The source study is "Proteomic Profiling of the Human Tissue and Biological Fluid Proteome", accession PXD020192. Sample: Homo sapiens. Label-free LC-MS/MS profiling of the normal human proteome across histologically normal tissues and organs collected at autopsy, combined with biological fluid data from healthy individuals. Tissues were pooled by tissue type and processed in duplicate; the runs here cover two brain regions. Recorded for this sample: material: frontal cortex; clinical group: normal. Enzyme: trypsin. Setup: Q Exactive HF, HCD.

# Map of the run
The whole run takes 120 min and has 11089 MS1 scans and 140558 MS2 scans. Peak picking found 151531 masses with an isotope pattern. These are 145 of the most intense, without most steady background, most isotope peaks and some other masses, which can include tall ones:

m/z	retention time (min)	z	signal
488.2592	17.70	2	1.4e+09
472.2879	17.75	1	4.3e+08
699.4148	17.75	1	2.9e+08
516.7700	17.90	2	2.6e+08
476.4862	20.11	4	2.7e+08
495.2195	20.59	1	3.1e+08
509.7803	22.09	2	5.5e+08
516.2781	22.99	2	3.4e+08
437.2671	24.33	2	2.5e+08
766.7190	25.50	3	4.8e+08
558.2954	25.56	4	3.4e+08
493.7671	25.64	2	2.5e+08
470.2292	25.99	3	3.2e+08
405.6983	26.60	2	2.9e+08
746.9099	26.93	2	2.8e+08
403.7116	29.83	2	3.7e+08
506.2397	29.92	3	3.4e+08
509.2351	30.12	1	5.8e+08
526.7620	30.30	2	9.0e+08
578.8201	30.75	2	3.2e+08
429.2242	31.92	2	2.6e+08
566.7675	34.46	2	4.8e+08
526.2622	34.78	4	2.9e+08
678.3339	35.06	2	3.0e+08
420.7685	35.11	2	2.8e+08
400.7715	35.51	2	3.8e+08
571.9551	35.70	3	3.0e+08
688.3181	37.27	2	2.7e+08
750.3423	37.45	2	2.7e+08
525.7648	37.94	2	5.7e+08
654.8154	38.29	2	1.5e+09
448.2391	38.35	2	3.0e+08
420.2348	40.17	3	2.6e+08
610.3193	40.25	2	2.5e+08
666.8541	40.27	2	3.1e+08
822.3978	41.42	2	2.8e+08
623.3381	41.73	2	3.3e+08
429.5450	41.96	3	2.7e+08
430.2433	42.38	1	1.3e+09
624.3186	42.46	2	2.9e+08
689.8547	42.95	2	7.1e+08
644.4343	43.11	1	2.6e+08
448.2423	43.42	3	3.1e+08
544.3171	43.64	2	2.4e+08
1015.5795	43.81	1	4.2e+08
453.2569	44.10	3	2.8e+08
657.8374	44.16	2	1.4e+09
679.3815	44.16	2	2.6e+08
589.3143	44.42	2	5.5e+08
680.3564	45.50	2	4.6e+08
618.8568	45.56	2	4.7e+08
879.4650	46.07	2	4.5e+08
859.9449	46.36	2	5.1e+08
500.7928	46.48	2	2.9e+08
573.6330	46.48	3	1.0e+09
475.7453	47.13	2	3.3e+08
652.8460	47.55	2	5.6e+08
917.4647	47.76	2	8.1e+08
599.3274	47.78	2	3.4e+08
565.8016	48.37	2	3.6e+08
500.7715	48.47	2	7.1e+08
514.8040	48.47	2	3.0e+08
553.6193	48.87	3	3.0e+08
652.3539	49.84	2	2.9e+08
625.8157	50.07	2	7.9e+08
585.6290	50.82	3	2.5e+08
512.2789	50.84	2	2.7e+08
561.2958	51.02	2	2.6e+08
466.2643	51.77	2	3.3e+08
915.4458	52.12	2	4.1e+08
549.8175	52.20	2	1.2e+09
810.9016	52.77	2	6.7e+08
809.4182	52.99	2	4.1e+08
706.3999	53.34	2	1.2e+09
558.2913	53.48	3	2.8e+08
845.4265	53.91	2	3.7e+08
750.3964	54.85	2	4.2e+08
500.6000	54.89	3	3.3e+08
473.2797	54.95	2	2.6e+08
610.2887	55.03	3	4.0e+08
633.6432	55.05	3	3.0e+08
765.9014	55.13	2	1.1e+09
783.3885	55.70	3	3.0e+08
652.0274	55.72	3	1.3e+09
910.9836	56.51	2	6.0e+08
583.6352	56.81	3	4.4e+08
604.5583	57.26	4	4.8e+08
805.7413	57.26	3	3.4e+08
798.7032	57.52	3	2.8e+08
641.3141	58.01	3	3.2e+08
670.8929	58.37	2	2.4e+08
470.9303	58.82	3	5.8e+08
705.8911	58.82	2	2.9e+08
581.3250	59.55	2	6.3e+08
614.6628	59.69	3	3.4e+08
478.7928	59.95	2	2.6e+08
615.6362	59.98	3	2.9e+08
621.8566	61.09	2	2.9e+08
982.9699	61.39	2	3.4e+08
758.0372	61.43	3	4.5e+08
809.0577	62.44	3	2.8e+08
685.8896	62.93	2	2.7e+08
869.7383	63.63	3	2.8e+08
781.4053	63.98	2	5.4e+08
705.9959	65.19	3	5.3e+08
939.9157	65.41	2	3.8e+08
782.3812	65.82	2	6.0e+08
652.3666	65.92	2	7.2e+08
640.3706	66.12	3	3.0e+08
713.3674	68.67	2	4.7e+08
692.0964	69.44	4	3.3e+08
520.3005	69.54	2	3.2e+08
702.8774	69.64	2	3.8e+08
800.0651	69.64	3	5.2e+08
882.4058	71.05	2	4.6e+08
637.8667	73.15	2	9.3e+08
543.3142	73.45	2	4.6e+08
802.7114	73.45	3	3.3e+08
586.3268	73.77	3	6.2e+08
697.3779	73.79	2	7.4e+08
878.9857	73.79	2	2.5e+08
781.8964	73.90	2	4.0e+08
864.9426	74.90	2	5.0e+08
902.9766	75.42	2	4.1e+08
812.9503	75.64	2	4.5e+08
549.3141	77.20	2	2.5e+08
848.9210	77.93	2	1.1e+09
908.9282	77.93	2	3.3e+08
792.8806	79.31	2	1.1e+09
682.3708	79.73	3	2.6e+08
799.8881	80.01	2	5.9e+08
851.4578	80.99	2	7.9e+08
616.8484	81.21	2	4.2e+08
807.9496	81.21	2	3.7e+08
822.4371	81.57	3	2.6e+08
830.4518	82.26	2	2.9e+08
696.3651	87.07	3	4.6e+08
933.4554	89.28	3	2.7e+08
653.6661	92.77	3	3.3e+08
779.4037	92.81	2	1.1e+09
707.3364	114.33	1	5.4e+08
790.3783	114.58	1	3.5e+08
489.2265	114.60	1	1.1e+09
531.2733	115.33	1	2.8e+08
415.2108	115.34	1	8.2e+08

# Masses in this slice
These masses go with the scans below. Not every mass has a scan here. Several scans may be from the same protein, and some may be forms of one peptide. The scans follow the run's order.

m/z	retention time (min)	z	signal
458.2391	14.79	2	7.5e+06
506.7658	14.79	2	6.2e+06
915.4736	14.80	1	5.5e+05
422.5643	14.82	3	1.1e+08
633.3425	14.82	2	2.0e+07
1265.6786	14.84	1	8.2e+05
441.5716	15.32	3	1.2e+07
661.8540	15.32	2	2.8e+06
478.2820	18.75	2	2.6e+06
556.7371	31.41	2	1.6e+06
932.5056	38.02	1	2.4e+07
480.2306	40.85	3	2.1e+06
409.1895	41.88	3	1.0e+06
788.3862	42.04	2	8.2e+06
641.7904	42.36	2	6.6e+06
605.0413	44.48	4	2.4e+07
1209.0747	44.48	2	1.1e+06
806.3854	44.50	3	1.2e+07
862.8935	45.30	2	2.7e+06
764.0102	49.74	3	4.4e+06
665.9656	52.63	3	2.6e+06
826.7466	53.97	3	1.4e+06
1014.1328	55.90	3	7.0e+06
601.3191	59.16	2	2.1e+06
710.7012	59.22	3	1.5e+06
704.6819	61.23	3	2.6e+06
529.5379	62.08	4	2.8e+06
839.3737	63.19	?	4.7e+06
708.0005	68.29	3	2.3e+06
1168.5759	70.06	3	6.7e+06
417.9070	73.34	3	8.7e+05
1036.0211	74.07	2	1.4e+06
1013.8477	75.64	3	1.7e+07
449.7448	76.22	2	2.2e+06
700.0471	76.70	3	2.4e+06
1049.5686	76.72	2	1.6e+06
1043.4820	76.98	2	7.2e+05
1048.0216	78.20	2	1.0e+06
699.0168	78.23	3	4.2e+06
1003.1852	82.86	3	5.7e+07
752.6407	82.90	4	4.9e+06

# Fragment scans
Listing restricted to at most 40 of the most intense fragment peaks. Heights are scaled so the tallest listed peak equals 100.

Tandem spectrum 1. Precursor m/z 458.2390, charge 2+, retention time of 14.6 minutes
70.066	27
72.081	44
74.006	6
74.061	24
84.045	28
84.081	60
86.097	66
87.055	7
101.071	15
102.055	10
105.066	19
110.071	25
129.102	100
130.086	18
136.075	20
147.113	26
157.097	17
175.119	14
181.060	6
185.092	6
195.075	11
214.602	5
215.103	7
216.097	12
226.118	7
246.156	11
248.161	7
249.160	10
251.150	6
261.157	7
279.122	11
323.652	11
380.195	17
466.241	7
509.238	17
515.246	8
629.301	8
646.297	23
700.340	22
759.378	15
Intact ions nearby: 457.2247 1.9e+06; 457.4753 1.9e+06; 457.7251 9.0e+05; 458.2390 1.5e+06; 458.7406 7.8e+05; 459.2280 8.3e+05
Potential peptides:
#1 GVLHC[+57.0215]TTK, 99%
Peak annotations: 72.081 is imm. V, 74.061 is imm. T, 84.081 is imm. K-NH3, 86.097 is imm. L/I, 110.071 is imm. H, 129.102 is a2, 130.086 is y1-NH3, 147.113 is y1, 157.097 is b2, 248.161 is y2, 251.150 is internal LH, 323.652 is y5 2+, 380.195 is y6 2+, 509.238 is y4, 646.297 is y5, 759.378 is y6

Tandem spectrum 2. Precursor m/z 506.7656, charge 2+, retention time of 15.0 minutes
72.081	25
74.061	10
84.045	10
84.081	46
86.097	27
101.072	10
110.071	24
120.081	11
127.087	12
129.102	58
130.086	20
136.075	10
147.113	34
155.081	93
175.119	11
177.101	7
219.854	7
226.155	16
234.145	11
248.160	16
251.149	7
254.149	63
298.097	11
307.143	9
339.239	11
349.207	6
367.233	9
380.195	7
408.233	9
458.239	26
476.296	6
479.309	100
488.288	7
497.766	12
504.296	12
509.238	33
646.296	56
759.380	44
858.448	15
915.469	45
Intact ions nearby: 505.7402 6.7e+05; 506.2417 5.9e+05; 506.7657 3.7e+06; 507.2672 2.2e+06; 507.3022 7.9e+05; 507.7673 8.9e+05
Against scan 1, the neutral mass is about 97.05 Da heavier. The two peak together, so the shorter may have broken off the longer in the ion source. Shared peaks include scan 1's y1, y2, y4, y5, y6 and y6 2+. Moved by the same mass: scan 1's b2 to 254.149 (b3 here).
Potential peptides:
#1 PGVLHC[+57.0215]TTK, 99%
Peak annotations: 72.081 is imm. V, 74.061 is imm. T, 84.081 is imm. K-NH3, 86.097 is imm. L/I, 110.071 is imm. H, 127.087 is a2, 129.102 is y1-H2O, 130.086 is y1-NH3, 147.113 is y1, 155.081 is b2, 226.155 is a3, 248.160 is y2, 251.149 is internal LH, 254.149 is b3, 298.097 is internal HC[+57.0215], 339.239 is a4, 349.207 is y3, 367.233 is b4, 380.195 is y6 2+, 458.239 is y8 2+, 476.296 is a5, 504.296 is b5, 509.238 is y4, 646.296 is y5, 759.380 is y6, 858.448 is y7, 915.469 is y8

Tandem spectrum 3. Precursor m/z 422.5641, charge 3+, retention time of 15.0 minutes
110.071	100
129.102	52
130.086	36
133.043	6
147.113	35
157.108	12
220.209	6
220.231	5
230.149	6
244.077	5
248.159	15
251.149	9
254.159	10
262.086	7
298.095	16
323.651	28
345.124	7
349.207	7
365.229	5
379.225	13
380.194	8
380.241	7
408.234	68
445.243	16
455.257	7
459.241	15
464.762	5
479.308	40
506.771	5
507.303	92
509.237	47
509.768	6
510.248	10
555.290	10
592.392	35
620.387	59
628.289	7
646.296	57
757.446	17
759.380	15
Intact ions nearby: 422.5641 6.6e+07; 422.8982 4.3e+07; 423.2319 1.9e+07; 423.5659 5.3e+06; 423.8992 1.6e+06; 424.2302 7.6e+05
Against scan 2, the neutral mass is about 253.15 Da heavier. The two peak together, so the shorter may have broken off the longer in the ion source. The peaks in common include that scan's y1, y2, y3, y4, y5, y6 and y6 2+. Shifted by that mass: scan 2's b2 to 408.234 (b4 here), b3 to 507.303 (b5 here), b4 to 620.387 (b6 here), b5 to 757.446 (b7 here).
Potential peptides:
#1 RPPGVLHC[+57.0215]TTK, 99%
Peak annotations: 110.071 is imm. H, 129.102 is y1-H2O, 130.086 is y1-NH3, 133.043 is imm. C(cam), 147.113 is y1, 230.149 is y2-H2O, 244.077 is internal C[+57.0215]T-H2O, 248.159 is y2, 251.149 is internal LH, 254.159 is b2, 262.086 is internal C[+57.0215]T, 298.095 is internal HC[+57.0215], 323.651 is y5 2+, 349.207 is y3, 379.225 is b7 2+, 380.194 is y6 2+, 380.241 is a4, 408.234 is b4, 459.241 is b8 2+, 479.308 is a5, 507.303 is b5, 509.237 is y4, 509.768 is b9 2+, 510.248 is internal VLHC[+57.0215], 555.290 is y10 2+, 592.392 is a6, 620.387 is b6, 628.289 is y5-H2O, 646.296 is y5, 757.446 is b7, 759.380 is y6

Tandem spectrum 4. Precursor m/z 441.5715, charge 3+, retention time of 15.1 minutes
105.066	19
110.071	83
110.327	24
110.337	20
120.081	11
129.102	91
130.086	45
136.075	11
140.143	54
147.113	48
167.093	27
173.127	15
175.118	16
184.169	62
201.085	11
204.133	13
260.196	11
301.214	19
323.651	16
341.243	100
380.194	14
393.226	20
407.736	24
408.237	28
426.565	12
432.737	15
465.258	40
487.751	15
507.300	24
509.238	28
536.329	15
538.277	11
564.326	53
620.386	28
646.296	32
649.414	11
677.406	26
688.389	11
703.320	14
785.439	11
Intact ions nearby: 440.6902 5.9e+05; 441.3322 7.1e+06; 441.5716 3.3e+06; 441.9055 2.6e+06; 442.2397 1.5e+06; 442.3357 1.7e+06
Potential peptides: none found

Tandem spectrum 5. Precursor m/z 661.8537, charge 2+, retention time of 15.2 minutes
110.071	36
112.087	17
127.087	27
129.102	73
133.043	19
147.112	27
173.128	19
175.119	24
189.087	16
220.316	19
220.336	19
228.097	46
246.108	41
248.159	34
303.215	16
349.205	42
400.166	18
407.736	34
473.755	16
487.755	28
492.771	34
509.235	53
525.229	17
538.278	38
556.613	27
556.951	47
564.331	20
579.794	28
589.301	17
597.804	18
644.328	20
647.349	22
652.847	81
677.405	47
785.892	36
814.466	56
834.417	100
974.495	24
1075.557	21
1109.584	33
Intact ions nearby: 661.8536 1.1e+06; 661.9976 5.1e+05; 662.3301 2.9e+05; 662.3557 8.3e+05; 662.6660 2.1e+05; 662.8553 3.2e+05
Against scan 3, this peptide measures about 57.02 Da heavier. The peaks in common include that scan's y1, y2, y3 and y4. Moved by the same mass, divided by the ion's charge: scan 3's b5 to 564.331, b6 to 677.405, b7 to 814.466, b7 2+ to 407.736, b8 2+ to 487.755.
Potential peptides:
#1 [+57.0215]-RPPGVLHC[+57.0215]TTK, 80%
Peak annotations: 110.071 is imm. H, 112.087 is imm. R-NH3, 129.102 is y1-H2O, 133.043 is imm. C(cam), 147.112 is y1, 248.159 is y2, 349.205 is y3, 407.736 is b7 2+, 487.755 is b8 2+, 509.235 is y4, 538.278 is b9 2+, 564.331 is b5, 579.794 is b10-H2O 2+, 652.847 is precursor-H2O 2+, 677.405 is b6, 814.466 is b7, 974.495 is b8, 1075.557 is b9, 1109.584 is y10

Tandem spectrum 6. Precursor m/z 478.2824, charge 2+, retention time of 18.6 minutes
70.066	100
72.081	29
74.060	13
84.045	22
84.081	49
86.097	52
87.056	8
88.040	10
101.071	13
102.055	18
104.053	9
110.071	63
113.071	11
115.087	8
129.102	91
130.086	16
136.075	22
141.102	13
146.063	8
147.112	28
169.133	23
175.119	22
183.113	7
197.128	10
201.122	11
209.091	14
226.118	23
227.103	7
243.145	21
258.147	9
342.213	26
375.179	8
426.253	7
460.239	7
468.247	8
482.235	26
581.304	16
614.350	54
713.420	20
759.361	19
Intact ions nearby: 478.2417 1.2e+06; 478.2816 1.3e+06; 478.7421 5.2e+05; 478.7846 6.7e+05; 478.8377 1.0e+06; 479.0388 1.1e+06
Potential peptides:
#1 NKVPELQK, 35%
Peak annotations: 70.066 is imm. P, 72.081 is imm. V, 84.045 is imm. E-H2O, 84.081 is imm. K-NH3, 86.097 is imm. L/I, 87.056 is a1, 101.071 is imm. Q, 102.055 is imm. E, 129.102 is y1-H2O, 130.086 is y1-NH3, 147.112 is y1, 169.133 is internal VP-CO, 197.128 is internal VP, 209.091 is internal PE-H2O, 226.118 is b2-NH3, 227.103 is internal PE, 243.145 is b2, 258.147 is y2-NH3, 342.213 is b3, 468.247 is internal PELQ, 614.350 is y5, 713.420 is y6

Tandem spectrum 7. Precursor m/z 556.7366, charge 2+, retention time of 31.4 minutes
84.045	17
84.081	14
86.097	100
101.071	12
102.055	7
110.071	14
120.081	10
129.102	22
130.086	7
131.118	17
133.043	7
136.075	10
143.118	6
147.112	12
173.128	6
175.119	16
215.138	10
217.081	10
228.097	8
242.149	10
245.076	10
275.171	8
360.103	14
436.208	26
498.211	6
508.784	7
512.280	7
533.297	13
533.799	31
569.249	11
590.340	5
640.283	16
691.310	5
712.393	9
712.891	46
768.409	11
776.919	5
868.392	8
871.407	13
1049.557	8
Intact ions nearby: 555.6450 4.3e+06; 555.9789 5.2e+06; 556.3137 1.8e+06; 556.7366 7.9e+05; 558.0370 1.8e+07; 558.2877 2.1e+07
Potential peptides:
#1 DEDLAAYC[+57.0215]R, 99%
Peak annotations: 84.045 is imm. E-H2O, 86.097 is imm. L/I, 102.055 is imm. E, 133.043 is imm. C(cam), 136.075 is imm. Y, 175.119 is y1, 217.081 is a2, 245.076 is b2, 360.103 is b3, 498.211 is y3, 569.249 is y4, 640.283 is y5, 868.392 is y7

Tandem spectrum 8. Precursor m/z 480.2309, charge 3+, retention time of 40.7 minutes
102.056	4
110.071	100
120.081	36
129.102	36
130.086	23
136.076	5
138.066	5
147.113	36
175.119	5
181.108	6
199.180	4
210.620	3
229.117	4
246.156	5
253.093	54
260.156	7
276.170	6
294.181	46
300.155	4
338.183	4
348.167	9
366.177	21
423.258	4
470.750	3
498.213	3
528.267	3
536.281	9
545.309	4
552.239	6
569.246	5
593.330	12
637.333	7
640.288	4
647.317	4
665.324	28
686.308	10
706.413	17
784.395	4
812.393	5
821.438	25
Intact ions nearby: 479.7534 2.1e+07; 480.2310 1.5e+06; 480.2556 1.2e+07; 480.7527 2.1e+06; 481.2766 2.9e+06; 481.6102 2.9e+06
Potential peptides: none found

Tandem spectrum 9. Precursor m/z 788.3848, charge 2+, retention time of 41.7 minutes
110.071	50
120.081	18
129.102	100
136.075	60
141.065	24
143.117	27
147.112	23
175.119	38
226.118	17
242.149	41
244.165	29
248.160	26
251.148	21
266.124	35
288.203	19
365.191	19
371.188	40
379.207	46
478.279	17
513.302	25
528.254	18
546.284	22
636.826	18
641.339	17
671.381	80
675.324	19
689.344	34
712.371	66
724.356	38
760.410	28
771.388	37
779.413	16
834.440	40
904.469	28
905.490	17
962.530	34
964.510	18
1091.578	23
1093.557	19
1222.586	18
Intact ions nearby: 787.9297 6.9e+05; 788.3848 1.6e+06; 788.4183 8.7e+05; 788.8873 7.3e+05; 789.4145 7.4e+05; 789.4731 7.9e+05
Potential peptides:
#1 [+57.0215]-APGAEEYAQQDVLK, 35%
Peak annotations: 129.102 is y1-H2O, 136.075 is imm. Y, 147.112 is y1, 226.118 is b2, 724.356 is y13 2+, 964.510 is y8, 1093.557 is y9, 1222.586 is y10

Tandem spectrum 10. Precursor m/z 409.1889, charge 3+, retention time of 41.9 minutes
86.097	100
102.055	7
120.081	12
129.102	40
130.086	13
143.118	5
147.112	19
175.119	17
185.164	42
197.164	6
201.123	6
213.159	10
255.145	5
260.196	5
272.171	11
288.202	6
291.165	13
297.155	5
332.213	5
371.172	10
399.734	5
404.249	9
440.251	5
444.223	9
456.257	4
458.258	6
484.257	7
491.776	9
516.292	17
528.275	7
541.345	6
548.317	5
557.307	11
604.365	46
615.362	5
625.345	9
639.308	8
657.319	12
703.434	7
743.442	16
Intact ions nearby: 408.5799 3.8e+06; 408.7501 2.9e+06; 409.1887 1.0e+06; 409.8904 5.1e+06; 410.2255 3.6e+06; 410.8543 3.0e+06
Potential peptides:
#1 LDEDLAAYC[+57.0215]R, 60%
Peak annotations: 86.097 is imm. L/I, 102.055 is imm. E, 175.119 is y1, 201.123 is a2, 639.308 is b6-H2O, 657.319 is b6

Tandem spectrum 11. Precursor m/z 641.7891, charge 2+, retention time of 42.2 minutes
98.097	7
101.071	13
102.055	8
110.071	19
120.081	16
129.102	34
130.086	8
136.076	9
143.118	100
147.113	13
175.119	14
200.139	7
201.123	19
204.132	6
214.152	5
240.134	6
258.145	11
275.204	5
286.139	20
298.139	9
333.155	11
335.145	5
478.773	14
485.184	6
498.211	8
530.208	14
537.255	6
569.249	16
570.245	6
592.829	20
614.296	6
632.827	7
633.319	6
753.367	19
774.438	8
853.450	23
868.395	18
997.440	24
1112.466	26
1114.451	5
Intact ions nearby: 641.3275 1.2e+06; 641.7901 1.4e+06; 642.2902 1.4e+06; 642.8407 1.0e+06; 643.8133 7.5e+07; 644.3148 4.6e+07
Against scan 7, the neutral mass is about 170.11 Da heavier. Shared peaks include scan 7's y1, y3, y4 and y7. Shifted by that mass: that scan's b3 to 530.208 (b4 here).
Potential peptides:
#1 [+57.0215]-LDEDLAAYC[+57.0215]R, 85%
Peak annotations: 102.055 is imm. E, 136.076 is imm. Y, 143.118 is a1, 175.119 is y1, 258.145 is a2, 286.139 is b2, 335.145 is y2, 498.211 is y3, 530.208 is b4, 569.249 is y4, 753.367 is y6, 868.395 is y7, 997.440 is y8, 1112.466 is y9

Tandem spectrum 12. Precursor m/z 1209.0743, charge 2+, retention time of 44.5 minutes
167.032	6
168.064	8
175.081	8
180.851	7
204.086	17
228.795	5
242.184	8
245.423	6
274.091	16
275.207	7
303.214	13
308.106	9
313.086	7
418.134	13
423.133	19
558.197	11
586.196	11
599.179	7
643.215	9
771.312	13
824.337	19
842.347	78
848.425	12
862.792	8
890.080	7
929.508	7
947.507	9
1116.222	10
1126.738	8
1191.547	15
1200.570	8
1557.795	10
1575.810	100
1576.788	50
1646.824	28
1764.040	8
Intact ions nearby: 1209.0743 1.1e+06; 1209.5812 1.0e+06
Potential peptides:
#1 FC[+57.0215]DYGKAPGAEEYAQQDVLKK, 90%
Peak annotations: 242.184 is internal LK, 275.207 is y2, 308.106 is b2, 423.133 is b3, 558.197 is a4, 586.196 is b4, 643.215 is b5, 771.312 is b6, 824.337 is b7-H2O, 842.347 is b7, 1200.570 is precursor-NH3 2+, 1557.795 is y14-H2O, 1575.810 is y14, 1646.824 is y15

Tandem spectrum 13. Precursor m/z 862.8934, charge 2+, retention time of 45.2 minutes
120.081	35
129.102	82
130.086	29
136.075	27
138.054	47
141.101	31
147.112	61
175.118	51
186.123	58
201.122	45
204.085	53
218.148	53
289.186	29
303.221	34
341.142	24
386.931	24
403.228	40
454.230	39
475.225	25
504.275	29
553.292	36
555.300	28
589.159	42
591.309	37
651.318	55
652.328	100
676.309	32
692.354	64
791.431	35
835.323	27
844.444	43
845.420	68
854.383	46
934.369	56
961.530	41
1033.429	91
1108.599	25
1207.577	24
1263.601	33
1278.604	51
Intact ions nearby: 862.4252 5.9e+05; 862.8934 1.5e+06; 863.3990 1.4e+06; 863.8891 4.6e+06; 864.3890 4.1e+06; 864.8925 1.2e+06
Potential peptides:
#1 M[+15.9949]D[-18.0106]ENEFVAVTSTNAAK, 35%
#2 M[+15.9949]DE[-18.0106]NEFVAVTSTNAAK, 30%
#3 M[+15.9949]DENE[-18.0106]FVAVTSTNAAK, 30%
Peak annotations (best match): 120.081 is imm. F, 129.102 is y1-H2O, 130.086 is y1-NH3, 147.112 is y1, 201.122 is y2-NH3, 218.148 is y2, 289.186 is y3, 403.228 is y4, 504.275 is y5, 591.309 is y6, 692.354 is y7, 791.431 is y8, 844.444 is y9-H2O, 854.383 is precursor-NH3 2+, 934.369 is b8, 961.530 is y10, 1033.429 is b9, 1108.599 is y11

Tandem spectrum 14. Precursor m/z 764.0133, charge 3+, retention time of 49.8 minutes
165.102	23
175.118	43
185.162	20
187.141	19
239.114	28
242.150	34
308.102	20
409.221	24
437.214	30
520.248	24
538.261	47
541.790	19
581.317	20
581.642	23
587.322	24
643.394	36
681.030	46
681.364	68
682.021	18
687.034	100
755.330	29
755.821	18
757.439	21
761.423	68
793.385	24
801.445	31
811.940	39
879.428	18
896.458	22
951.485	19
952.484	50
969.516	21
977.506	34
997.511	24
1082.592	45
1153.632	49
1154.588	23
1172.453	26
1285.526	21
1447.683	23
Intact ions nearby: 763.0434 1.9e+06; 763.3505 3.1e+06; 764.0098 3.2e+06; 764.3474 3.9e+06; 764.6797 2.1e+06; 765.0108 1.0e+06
Potential peptides: not identified

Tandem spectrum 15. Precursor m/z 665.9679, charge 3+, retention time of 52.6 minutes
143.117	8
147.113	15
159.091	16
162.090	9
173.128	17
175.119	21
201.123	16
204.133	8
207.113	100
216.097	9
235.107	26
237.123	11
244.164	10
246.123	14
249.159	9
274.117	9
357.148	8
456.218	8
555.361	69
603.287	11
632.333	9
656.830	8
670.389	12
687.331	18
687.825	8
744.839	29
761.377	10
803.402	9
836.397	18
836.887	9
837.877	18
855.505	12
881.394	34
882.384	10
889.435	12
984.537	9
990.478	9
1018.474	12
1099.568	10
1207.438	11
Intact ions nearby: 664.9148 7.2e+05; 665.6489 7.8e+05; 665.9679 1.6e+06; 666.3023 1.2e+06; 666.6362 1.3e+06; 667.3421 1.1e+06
Potential peptides:
#1 SFSWDNC[+57.0215]DEGKDPAVIR, 99%
Peak annotations: 159.091 is imm. W, 175.119 is y1, 207.113 is a2, 235.107 is b2, 246.123 is internal SW-CO, 274.117 is internal SW, 555.361 is y5, 670.389 is y6, 687.331 is y12 2+, 744.839 is y13 2+, 837.877 is y14 2+, 855.505 is y8, 881.394 is y15 2+, 984.537 is y9, 1099.568 is y10

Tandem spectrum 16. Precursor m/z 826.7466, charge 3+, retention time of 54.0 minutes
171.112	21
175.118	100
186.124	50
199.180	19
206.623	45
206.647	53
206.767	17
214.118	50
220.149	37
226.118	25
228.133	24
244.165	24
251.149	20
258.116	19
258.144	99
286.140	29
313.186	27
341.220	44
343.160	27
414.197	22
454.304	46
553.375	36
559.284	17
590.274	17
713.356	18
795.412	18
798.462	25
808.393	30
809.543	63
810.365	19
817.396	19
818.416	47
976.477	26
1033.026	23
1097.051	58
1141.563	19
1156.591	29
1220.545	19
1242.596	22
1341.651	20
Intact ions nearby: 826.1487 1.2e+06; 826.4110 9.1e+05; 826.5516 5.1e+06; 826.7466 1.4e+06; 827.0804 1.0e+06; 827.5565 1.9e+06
Potential peptides:
#1 [+57.0215]-DLGALAQVHAENGDIVEEEQKR, 15%
#2 D[+57.0215]LGALAQVHAENGDIVEEEQKR, 15%
Peak annotations (best match): 175.118 is y1, 258.144 is a2, 286.140 is b2, 313.186 is internal LAQ, 343.160 is b3, 414.197 is b4, 818.416 is y6, 976.477 is y17 2+, 1033.026 is y18 2+, 1097.051 is y20 2+

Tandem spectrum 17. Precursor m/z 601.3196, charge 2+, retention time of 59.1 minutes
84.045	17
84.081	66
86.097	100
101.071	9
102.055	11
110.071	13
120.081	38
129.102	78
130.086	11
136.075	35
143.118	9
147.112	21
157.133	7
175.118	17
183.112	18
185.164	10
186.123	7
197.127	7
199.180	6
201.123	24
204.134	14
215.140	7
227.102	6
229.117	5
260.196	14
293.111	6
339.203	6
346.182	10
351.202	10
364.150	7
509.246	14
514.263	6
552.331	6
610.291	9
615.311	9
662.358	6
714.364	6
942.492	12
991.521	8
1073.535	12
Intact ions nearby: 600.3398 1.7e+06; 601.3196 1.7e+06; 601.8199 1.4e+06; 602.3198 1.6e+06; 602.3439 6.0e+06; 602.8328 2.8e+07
Potential peptides:
#1 KMDLVTYFGK, 99%
Peak annotations: 84.081 is imm. K-NH3, 86.097 is imm. L/I, 120.081 is imm. F, 129.102 is y1-H2O, 130.086 is y1-NH3, 136.075 is imm. Y, 147.112 is y1, 186.123 is y2-H2O, 204.134 is y2, 351.202 is y3, 514.263 is y4, 615.311 is y5, 942.492 is y8, 1073.535 is y9

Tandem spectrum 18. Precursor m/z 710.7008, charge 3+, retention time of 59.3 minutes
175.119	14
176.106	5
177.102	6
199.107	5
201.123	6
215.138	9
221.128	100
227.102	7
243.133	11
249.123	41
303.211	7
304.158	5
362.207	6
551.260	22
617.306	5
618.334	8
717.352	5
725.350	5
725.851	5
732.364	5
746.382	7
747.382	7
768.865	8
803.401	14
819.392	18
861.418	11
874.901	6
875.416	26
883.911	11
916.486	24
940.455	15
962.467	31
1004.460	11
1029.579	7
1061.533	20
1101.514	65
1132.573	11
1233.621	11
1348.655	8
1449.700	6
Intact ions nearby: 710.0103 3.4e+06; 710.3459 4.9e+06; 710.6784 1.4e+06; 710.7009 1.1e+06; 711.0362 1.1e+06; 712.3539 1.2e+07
Potential peptides:
#1 AVGKDNFALIPEGTNGIEER, 90%
Peak annotations: 175.119 is y1, 304.158 is y2, 551.260 is y10 2+, 717.352 is y6, 732.364 is b7, 803.401 is b8, 875.416 is y8, 916.486 is b9, 1004.460 is y9, 1029.579 is b10, 1101.514 is y10
Probably mixed in: TFLETSTDTAVTNEWEKR [z=3] - 249.123 is b2, 303.211 is y2, 362.207 is b3, 618.334 is y4, 861.418 is y6, 962.467 is y7, 1061.533 is y8, 1132.573 is y9, 1233.621 is y10, 1449.700 is y12

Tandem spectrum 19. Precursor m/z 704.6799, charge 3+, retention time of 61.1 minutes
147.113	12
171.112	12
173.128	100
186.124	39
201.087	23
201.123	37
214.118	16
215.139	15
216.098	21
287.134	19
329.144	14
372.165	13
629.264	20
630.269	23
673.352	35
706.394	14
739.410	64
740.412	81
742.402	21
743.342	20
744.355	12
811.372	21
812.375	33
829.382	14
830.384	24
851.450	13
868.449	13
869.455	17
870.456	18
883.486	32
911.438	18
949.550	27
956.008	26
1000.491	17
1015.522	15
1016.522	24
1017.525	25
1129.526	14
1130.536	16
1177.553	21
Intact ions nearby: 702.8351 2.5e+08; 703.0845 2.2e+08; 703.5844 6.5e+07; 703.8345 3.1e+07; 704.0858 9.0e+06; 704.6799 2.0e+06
Potential peptides: not identified

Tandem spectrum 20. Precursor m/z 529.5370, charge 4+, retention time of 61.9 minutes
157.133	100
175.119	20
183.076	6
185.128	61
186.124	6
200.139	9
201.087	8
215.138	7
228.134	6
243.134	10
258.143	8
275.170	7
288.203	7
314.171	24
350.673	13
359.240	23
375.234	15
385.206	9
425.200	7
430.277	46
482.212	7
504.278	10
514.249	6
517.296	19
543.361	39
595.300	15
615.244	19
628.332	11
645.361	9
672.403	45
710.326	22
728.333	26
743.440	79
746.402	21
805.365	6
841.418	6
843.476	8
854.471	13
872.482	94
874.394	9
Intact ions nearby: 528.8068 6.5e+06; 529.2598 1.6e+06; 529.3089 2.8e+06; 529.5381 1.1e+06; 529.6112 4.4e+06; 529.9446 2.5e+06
Potential peptides:
#1 QLGITNVLSLFC[+57.0215]AALTEHK, 60%
Peak annotations: 314.171 is y5 2+, 595.300 is y10 2+
Probably mixed in: ALEAELAALR [z=2] - 175.119 is y1, 185.128 is b2, 288.203 is y2, 359.240 is y3, 385.206 is b4, 430.277 is y4, 514.249 is b5, 543.361 is y5, 672.403 is y6, 743.440 is y7, 872.482 is y8

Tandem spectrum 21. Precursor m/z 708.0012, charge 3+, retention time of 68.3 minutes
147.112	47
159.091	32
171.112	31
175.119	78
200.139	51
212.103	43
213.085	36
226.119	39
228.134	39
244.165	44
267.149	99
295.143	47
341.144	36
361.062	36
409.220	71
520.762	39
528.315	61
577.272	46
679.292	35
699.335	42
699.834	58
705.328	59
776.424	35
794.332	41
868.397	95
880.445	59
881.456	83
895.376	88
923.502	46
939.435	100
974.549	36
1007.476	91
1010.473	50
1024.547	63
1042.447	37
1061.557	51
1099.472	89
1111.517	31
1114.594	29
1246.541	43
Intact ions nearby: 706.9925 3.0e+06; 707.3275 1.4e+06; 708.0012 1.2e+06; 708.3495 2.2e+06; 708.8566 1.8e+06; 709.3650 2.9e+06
Potential peptides:
#1 LSGLGGDPGADATAAYQELC[+57.0215]R, 90%
Peak annotations: 175.119 is y1, 226.119 is internal PGA, 228.134 is internal GLG, 341.144 is internal DPGA, 577.272 is y4, 705.328 is y5, 868.397 is y6, 939.435 is y7, 1010.473 is y8, 1111.517 is y9
Probably mixed in: GIFGFTDSDC[+57.0215]IGK [z=2] - 147.112 is y1, 171.112 is b2, 794.332 is y7, 895.376 is y8, 1042.447 is y9, 1099.472 is y10, 1246.541 is y11

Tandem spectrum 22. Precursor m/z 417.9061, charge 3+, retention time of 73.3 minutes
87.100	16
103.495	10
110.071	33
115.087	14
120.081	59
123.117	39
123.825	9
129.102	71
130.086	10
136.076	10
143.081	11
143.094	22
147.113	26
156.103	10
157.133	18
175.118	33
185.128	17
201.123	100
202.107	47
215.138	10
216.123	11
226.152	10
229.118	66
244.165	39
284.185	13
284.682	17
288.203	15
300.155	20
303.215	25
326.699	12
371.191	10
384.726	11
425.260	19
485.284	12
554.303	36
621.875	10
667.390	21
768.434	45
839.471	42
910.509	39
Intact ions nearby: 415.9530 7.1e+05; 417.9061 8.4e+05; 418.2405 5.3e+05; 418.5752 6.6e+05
Potential peptides:
#1 IDIAATLEHLR, 99%
Peak annotations: 110.071 is imm. H, 115.087 is internal AA-CO, 143.081 is internal AA, 157.133 is internal IA-CO, 175.118 is y1, 185.128 is internal IA, 201.123 is a2, 215.138 is internal TL, 229.118 is b2, 288.203 is y2, 300.155 is internal DIA, 371.191 is internal DIAA, 384.726 is y6 2+, 425.260 is y3, 554.303 is y4, 667.390 is y5, 768.434 is y6, 839.471 is y7, 910.509 is y8

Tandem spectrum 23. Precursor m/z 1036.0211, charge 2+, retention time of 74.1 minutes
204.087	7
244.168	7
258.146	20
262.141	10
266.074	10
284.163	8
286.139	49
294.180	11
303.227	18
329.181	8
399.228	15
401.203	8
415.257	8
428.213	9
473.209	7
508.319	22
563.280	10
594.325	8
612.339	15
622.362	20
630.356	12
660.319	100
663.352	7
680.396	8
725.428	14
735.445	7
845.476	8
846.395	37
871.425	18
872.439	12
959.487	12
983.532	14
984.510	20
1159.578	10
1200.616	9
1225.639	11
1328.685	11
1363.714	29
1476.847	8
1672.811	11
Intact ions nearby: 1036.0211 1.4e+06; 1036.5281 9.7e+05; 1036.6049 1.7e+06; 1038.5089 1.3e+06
Potential peptides:
#1 [+57.0215]-VELSEQQLQLWPSDVDK, 70%
Peak annotations: 258.146 is a2, 262.141 is y2, 286.139 is b2, 399.228 is b3, 660.319 is y6, 846.395 is y7, 871.425 is b7, 959.487 is y8, 984.510 is b8, 1200.616 is y10, 1225.639 is b10, 1328.685 is y11, 1672.811 is y14

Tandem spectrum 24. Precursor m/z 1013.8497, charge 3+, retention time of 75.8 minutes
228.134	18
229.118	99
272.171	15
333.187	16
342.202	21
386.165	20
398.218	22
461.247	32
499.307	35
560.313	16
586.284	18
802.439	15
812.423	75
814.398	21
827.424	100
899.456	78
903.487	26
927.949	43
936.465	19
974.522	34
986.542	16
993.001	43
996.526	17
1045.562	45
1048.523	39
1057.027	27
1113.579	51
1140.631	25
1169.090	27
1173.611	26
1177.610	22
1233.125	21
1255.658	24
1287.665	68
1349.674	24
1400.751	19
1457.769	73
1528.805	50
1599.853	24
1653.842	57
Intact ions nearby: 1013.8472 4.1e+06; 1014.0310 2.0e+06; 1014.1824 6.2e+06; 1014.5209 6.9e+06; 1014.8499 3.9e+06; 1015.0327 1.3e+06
Potential peptides:
#1 VELSEQQLQLW[+31.9898]PSDVDKLSPTDNLPR, 90%
Peak annotations: 228.134 is internal NL, 229.118 is b2, 272.171 is y2, 342.202 is b3, 386.165 is internal EQQ, 499.307 is y4, 812.423 is y7, 814.398 is b7, 827.424 is y15 2+, 899.456 is y8, 927.949 is y16-NH3 2+, 936.465 is y16 2+, 993.001 is y17 2+, 1048.523 is y18-NH3 2+, 1057.027 is y18 2+, 1113.579 is y19 2+, 1140.631 is y10, 1169.090 is y20-NH3 2+, 1177.610 is y20 2+, 1233.125 is y21-NH3 2+, 1255.658 is y11, 1349.674 is y23 2+, 1653.842 is y15

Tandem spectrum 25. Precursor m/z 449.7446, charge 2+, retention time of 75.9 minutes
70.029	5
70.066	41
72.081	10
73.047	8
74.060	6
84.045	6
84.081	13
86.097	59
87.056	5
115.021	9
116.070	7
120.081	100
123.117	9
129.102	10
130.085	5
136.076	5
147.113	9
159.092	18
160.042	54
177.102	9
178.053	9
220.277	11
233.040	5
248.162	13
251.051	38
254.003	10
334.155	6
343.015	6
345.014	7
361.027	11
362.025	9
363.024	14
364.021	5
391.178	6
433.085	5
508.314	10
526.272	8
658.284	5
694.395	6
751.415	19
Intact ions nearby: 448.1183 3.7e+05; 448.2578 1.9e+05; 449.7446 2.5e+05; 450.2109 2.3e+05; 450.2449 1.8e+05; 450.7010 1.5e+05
Potential peptides:
#1 FGWFLTK, 80%
Peak annotations: 74.060 is imm. T, 84.081 is imm. K-NH3, 86.097 is imm. L/I, 120.081 is imm. F, 129.102 is y1-H2O, 130.085 is y1-NH3, 147.113 is y1, 159.092 is imm. W, 177.102 is a2, 248.162 is y2, 334.155 is internal WF, 391.178 is b3, 508.314 is y4, 694.395 is y5, 751.415 is y6

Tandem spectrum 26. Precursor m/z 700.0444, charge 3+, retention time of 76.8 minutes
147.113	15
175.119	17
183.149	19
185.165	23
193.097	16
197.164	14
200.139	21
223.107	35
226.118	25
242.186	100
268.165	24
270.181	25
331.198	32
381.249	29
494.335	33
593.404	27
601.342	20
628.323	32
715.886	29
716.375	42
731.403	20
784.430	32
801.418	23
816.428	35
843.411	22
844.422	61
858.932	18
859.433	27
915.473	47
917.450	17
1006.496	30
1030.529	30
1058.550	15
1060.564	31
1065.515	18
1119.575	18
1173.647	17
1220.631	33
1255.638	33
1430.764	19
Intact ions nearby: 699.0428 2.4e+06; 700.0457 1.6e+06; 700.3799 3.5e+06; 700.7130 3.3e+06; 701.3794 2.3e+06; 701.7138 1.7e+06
Potential peptides:
#1 SYPGLLIVPQSVQDNALQR, 90%
Peak annotations: 175.119 is y1, 223.107 is a2, 268.165 is internal PGL, 381.249 is internal PGLL, 494.335 is internal PGLLI, 593.404 is internal PGLLIV, 601.342 is y5, 628.323 is y11 2+, 716.375 is y6, 844.422 is y7, 1030.529 is y9, 1255.638 is y11

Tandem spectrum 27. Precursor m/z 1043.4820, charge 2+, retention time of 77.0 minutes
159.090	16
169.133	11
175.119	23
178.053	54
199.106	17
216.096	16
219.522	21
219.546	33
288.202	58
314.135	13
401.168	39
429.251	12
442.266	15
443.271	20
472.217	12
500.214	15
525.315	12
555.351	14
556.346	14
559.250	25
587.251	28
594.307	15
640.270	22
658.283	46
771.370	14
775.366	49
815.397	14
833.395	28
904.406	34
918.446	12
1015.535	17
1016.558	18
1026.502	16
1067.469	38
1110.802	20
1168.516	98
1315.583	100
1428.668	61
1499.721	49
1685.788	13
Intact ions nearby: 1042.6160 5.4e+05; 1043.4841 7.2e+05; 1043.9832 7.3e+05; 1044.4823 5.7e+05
Potential peptides:
#1 SPTDWALFTYEGNSNDIR, 99%
Peak annotations: 159.090 is imm. W, 175.119 is y1, 199.106 is internal PT, 288.202 is y2, 314.135 is internal PTD, 401.168 is b4, 500.214 is internal PTDW, 559.250 is a5, 587.251 is b5, 640.270 is b6-H2O, 658.283 is b6, 771.370 is b7, 775.366 is y7, 904.406 is y8, 918.446 is b8, 1067.469 is y9, 1168.516 is y10, 1315.583 is y11, 1428.668 is y12, 1499.721 is y13, 1685.788 is y14

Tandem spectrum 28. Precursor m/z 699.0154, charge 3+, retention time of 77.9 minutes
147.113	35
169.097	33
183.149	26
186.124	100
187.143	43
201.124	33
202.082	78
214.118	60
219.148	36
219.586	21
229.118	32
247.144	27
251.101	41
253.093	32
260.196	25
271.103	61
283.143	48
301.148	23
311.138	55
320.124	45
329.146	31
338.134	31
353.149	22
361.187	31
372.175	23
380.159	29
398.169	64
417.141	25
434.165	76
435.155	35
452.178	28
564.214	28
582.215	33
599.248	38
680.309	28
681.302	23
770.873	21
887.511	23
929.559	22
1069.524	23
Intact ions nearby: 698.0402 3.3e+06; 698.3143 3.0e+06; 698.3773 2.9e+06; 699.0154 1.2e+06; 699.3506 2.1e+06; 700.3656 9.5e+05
Potential peptides:
#1 NVDLLSDMVQEHDEPILK, 90%
Peak annotations: 147.113 is y1, 186.124 is a2, 187.143 is y3 2+, 214.118 is b2, 260.196 is y2, 301.148 is a3, 311.138 is b3-H2O, 329.146 is b3, 770.873 is y13 2+

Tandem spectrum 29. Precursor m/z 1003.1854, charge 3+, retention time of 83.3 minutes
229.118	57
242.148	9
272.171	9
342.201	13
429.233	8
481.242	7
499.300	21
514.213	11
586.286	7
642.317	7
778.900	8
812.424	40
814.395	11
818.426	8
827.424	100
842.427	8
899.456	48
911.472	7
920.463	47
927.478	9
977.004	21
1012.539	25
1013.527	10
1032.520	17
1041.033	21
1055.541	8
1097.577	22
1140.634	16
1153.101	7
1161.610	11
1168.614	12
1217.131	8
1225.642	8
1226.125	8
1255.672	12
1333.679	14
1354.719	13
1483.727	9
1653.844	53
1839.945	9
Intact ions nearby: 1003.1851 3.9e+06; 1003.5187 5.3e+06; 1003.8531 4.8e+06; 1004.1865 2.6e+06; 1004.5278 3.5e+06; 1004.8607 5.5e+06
Compared with scan 24, this peptide measures about 31.99 Da lighter. The peaks in common include scan 24's b7, y2, y4, y7, y8, y10, y11 and y15 2+. Moved by the same mass, divided by the ion's charge: scan 24's y16 2+ to 920.463, y17 2+ to 977.004, y18 2+ to 1041.033, y19 2+ to 1097.577, y20 2+ to 1161.610.
Potential peptides:
#1 VELSEQQLQLWPSDVDKLSPTDNLPR, 99%
Peak annotations: 229.118 is b2, 242.148 is internal QL, 272.171 is y2, 342.201 is b3, 429.233 is b4, 499.300 is y4, 514.213 is internal PSDVD, 778.900 is y14 2+, 812.424 is y7, 814.395 is b7, 818.426 is y15-H2O 2+, 827.424 is y15 2+, 899.456 is y8, 920.463 is y16 2+, 927.478 is b8, 977.004 is y17 2+, 1012.539 is y9, 1032.520 is y18-NH3 2+, 1041.033 is y18 2+, 1055.541 is b9, 1097.577 is y19 2+, 1140.634 is y10, 1153.101 is y20-NH3 2+, 1161.610 is y20 2+, 1168.614 is b10, 1217.131 is y21-NH3 2+, 1225.642 is y21 2+, 1255.672 is y11, 1333.679 is y23 2+

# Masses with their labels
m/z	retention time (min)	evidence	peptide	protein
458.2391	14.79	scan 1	GVLHC[+57.0215]TTK	CNP
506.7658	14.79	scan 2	PGVLHC[+57.0215]TTK	CNP
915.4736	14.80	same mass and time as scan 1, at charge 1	GVLHC[+57.0215]TTK	CNP
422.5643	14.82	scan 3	RPPGVLHC[+57.0215]TTK	CNP
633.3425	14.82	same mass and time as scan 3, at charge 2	RPPGVLHC[+57.0215]TTK	CNP
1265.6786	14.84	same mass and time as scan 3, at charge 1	RPPGVLHC[+57.0215]TTK	CNP
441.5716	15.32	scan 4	unassigned	-
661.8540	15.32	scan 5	[+57.0215]-RPPGVLHC[+57.0215]TTK (uncertain)	CNP, if the peptide is right
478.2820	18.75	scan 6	NKVPELQK (only a guess)	COX7A2L, if the peptide is right
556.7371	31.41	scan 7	DEDLAAYC[+57.0215]R	CNP
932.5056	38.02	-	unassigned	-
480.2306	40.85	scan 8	unassigned	-
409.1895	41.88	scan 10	LDEDLAAYC[+57.0215]R (uncertain)	CNP, if the peptide is right
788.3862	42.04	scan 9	[+57.0215]-APGAEEYAQQDVLK (only a guess)	CNP, if the peptide is right
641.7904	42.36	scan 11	[+57.0215]-LDEDLAAYC[+57.0215]R	CNP
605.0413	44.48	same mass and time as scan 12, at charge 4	FC[+57.0215]DYGKAPGAEEYAQQDVLKK	CNP
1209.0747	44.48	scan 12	FC[+57.0215]DYGKAPGAEEYAQQDVLKK	CNP
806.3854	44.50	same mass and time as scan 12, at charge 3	FC[+57.0215]DYGKAPGAEEYAQQDVLKK	CNP
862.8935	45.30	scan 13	M[+15.9949]D[-18.0106]ENEFVAVTSTNAAK (site uncertain)	DPYSL4
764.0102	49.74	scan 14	unassigned	-
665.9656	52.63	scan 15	SFSWDNC[+57.0215]DEGKDPAVIR	GM2A
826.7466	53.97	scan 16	[+57.0215]-DLGALAQVHAENGDIVEEEQKR (only a guess)	DPYSL4, if the peptide is right
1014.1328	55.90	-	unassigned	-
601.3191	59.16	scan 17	KMDLVTYFGK	CNP
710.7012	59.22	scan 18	AVGKDNFALIPEGTNGIEER	DPYSL4
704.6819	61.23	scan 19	unassigned	-
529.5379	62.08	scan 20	QLGITNVLSLFC[+57.0215]AALTEHK (uncertain)	SBF1, if the peptide is right
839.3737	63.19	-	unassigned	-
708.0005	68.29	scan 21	LSGLGGDPGADATAAYQELC[+57.0215]R	PTPRN2
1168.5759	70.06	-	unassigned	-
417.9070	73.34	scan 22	IDIAATLEHLR	PTPRN2
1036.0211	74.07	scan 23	[+57.0215]-VELSEQQLQLWPSDVDK (uncertain)	CNP, if the peptide is right
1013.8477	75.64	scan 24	VELSEQQLQLW[+31.9898]PSDVDKLSPTDNLPR	CNP
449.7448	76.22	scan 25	FGWFLTK (uncertain)	CNP, if the peptide is right
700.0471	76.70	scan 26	SYPGLLIVPQSVQDNALQR	SBF1
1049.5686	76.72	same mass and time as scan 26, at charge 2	SYPGLLIVPQSVQDNALQR	SBF1
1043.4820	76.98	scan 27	SPTDWALFTYEGNSNDIR	DBNL
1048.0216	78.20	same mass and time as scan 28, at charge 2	NVDLLSDMVQEHDEPILK	NAP1L1
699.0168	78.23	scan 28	NVDLLSDMVQEHDEPILK	NAP1L1
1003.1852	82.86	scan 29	VELSEQQLQLWPSDVDKLSPTDNLPR	CNP
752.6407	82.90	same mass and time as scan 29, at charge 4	VELSEQQLQLWPSDVDKLSPTDNLPR	CNP

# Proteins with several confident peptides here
- Scans 1, 2, 3, 7, 11, 12, 17, 24 and 29: 8 peptides of 2',3'-cyclic-nucleotide 3'-phosphodiesterase (CNP, P09543). These scans cover residues 103-112, 235-276 and 300-325 of its 421 residues. Scans 5, 9, 10, 23 and 25 may belong here too.
- Scans 13 and 18: 2 peptides of Dihydropyrimidinase-related protein 4 (DPYSL4, O14531). These scans cover residues 342-361 and 375-390 of its 572 residues. Scan 16 may belong here too.
- Scans 21 and 22: 2 peptides of Receptor-type tyrosine-protein phosphatase N2 (PTPRN2, Q92932). These scans cover residues 651-671 and 972-982 of its 1015 residues.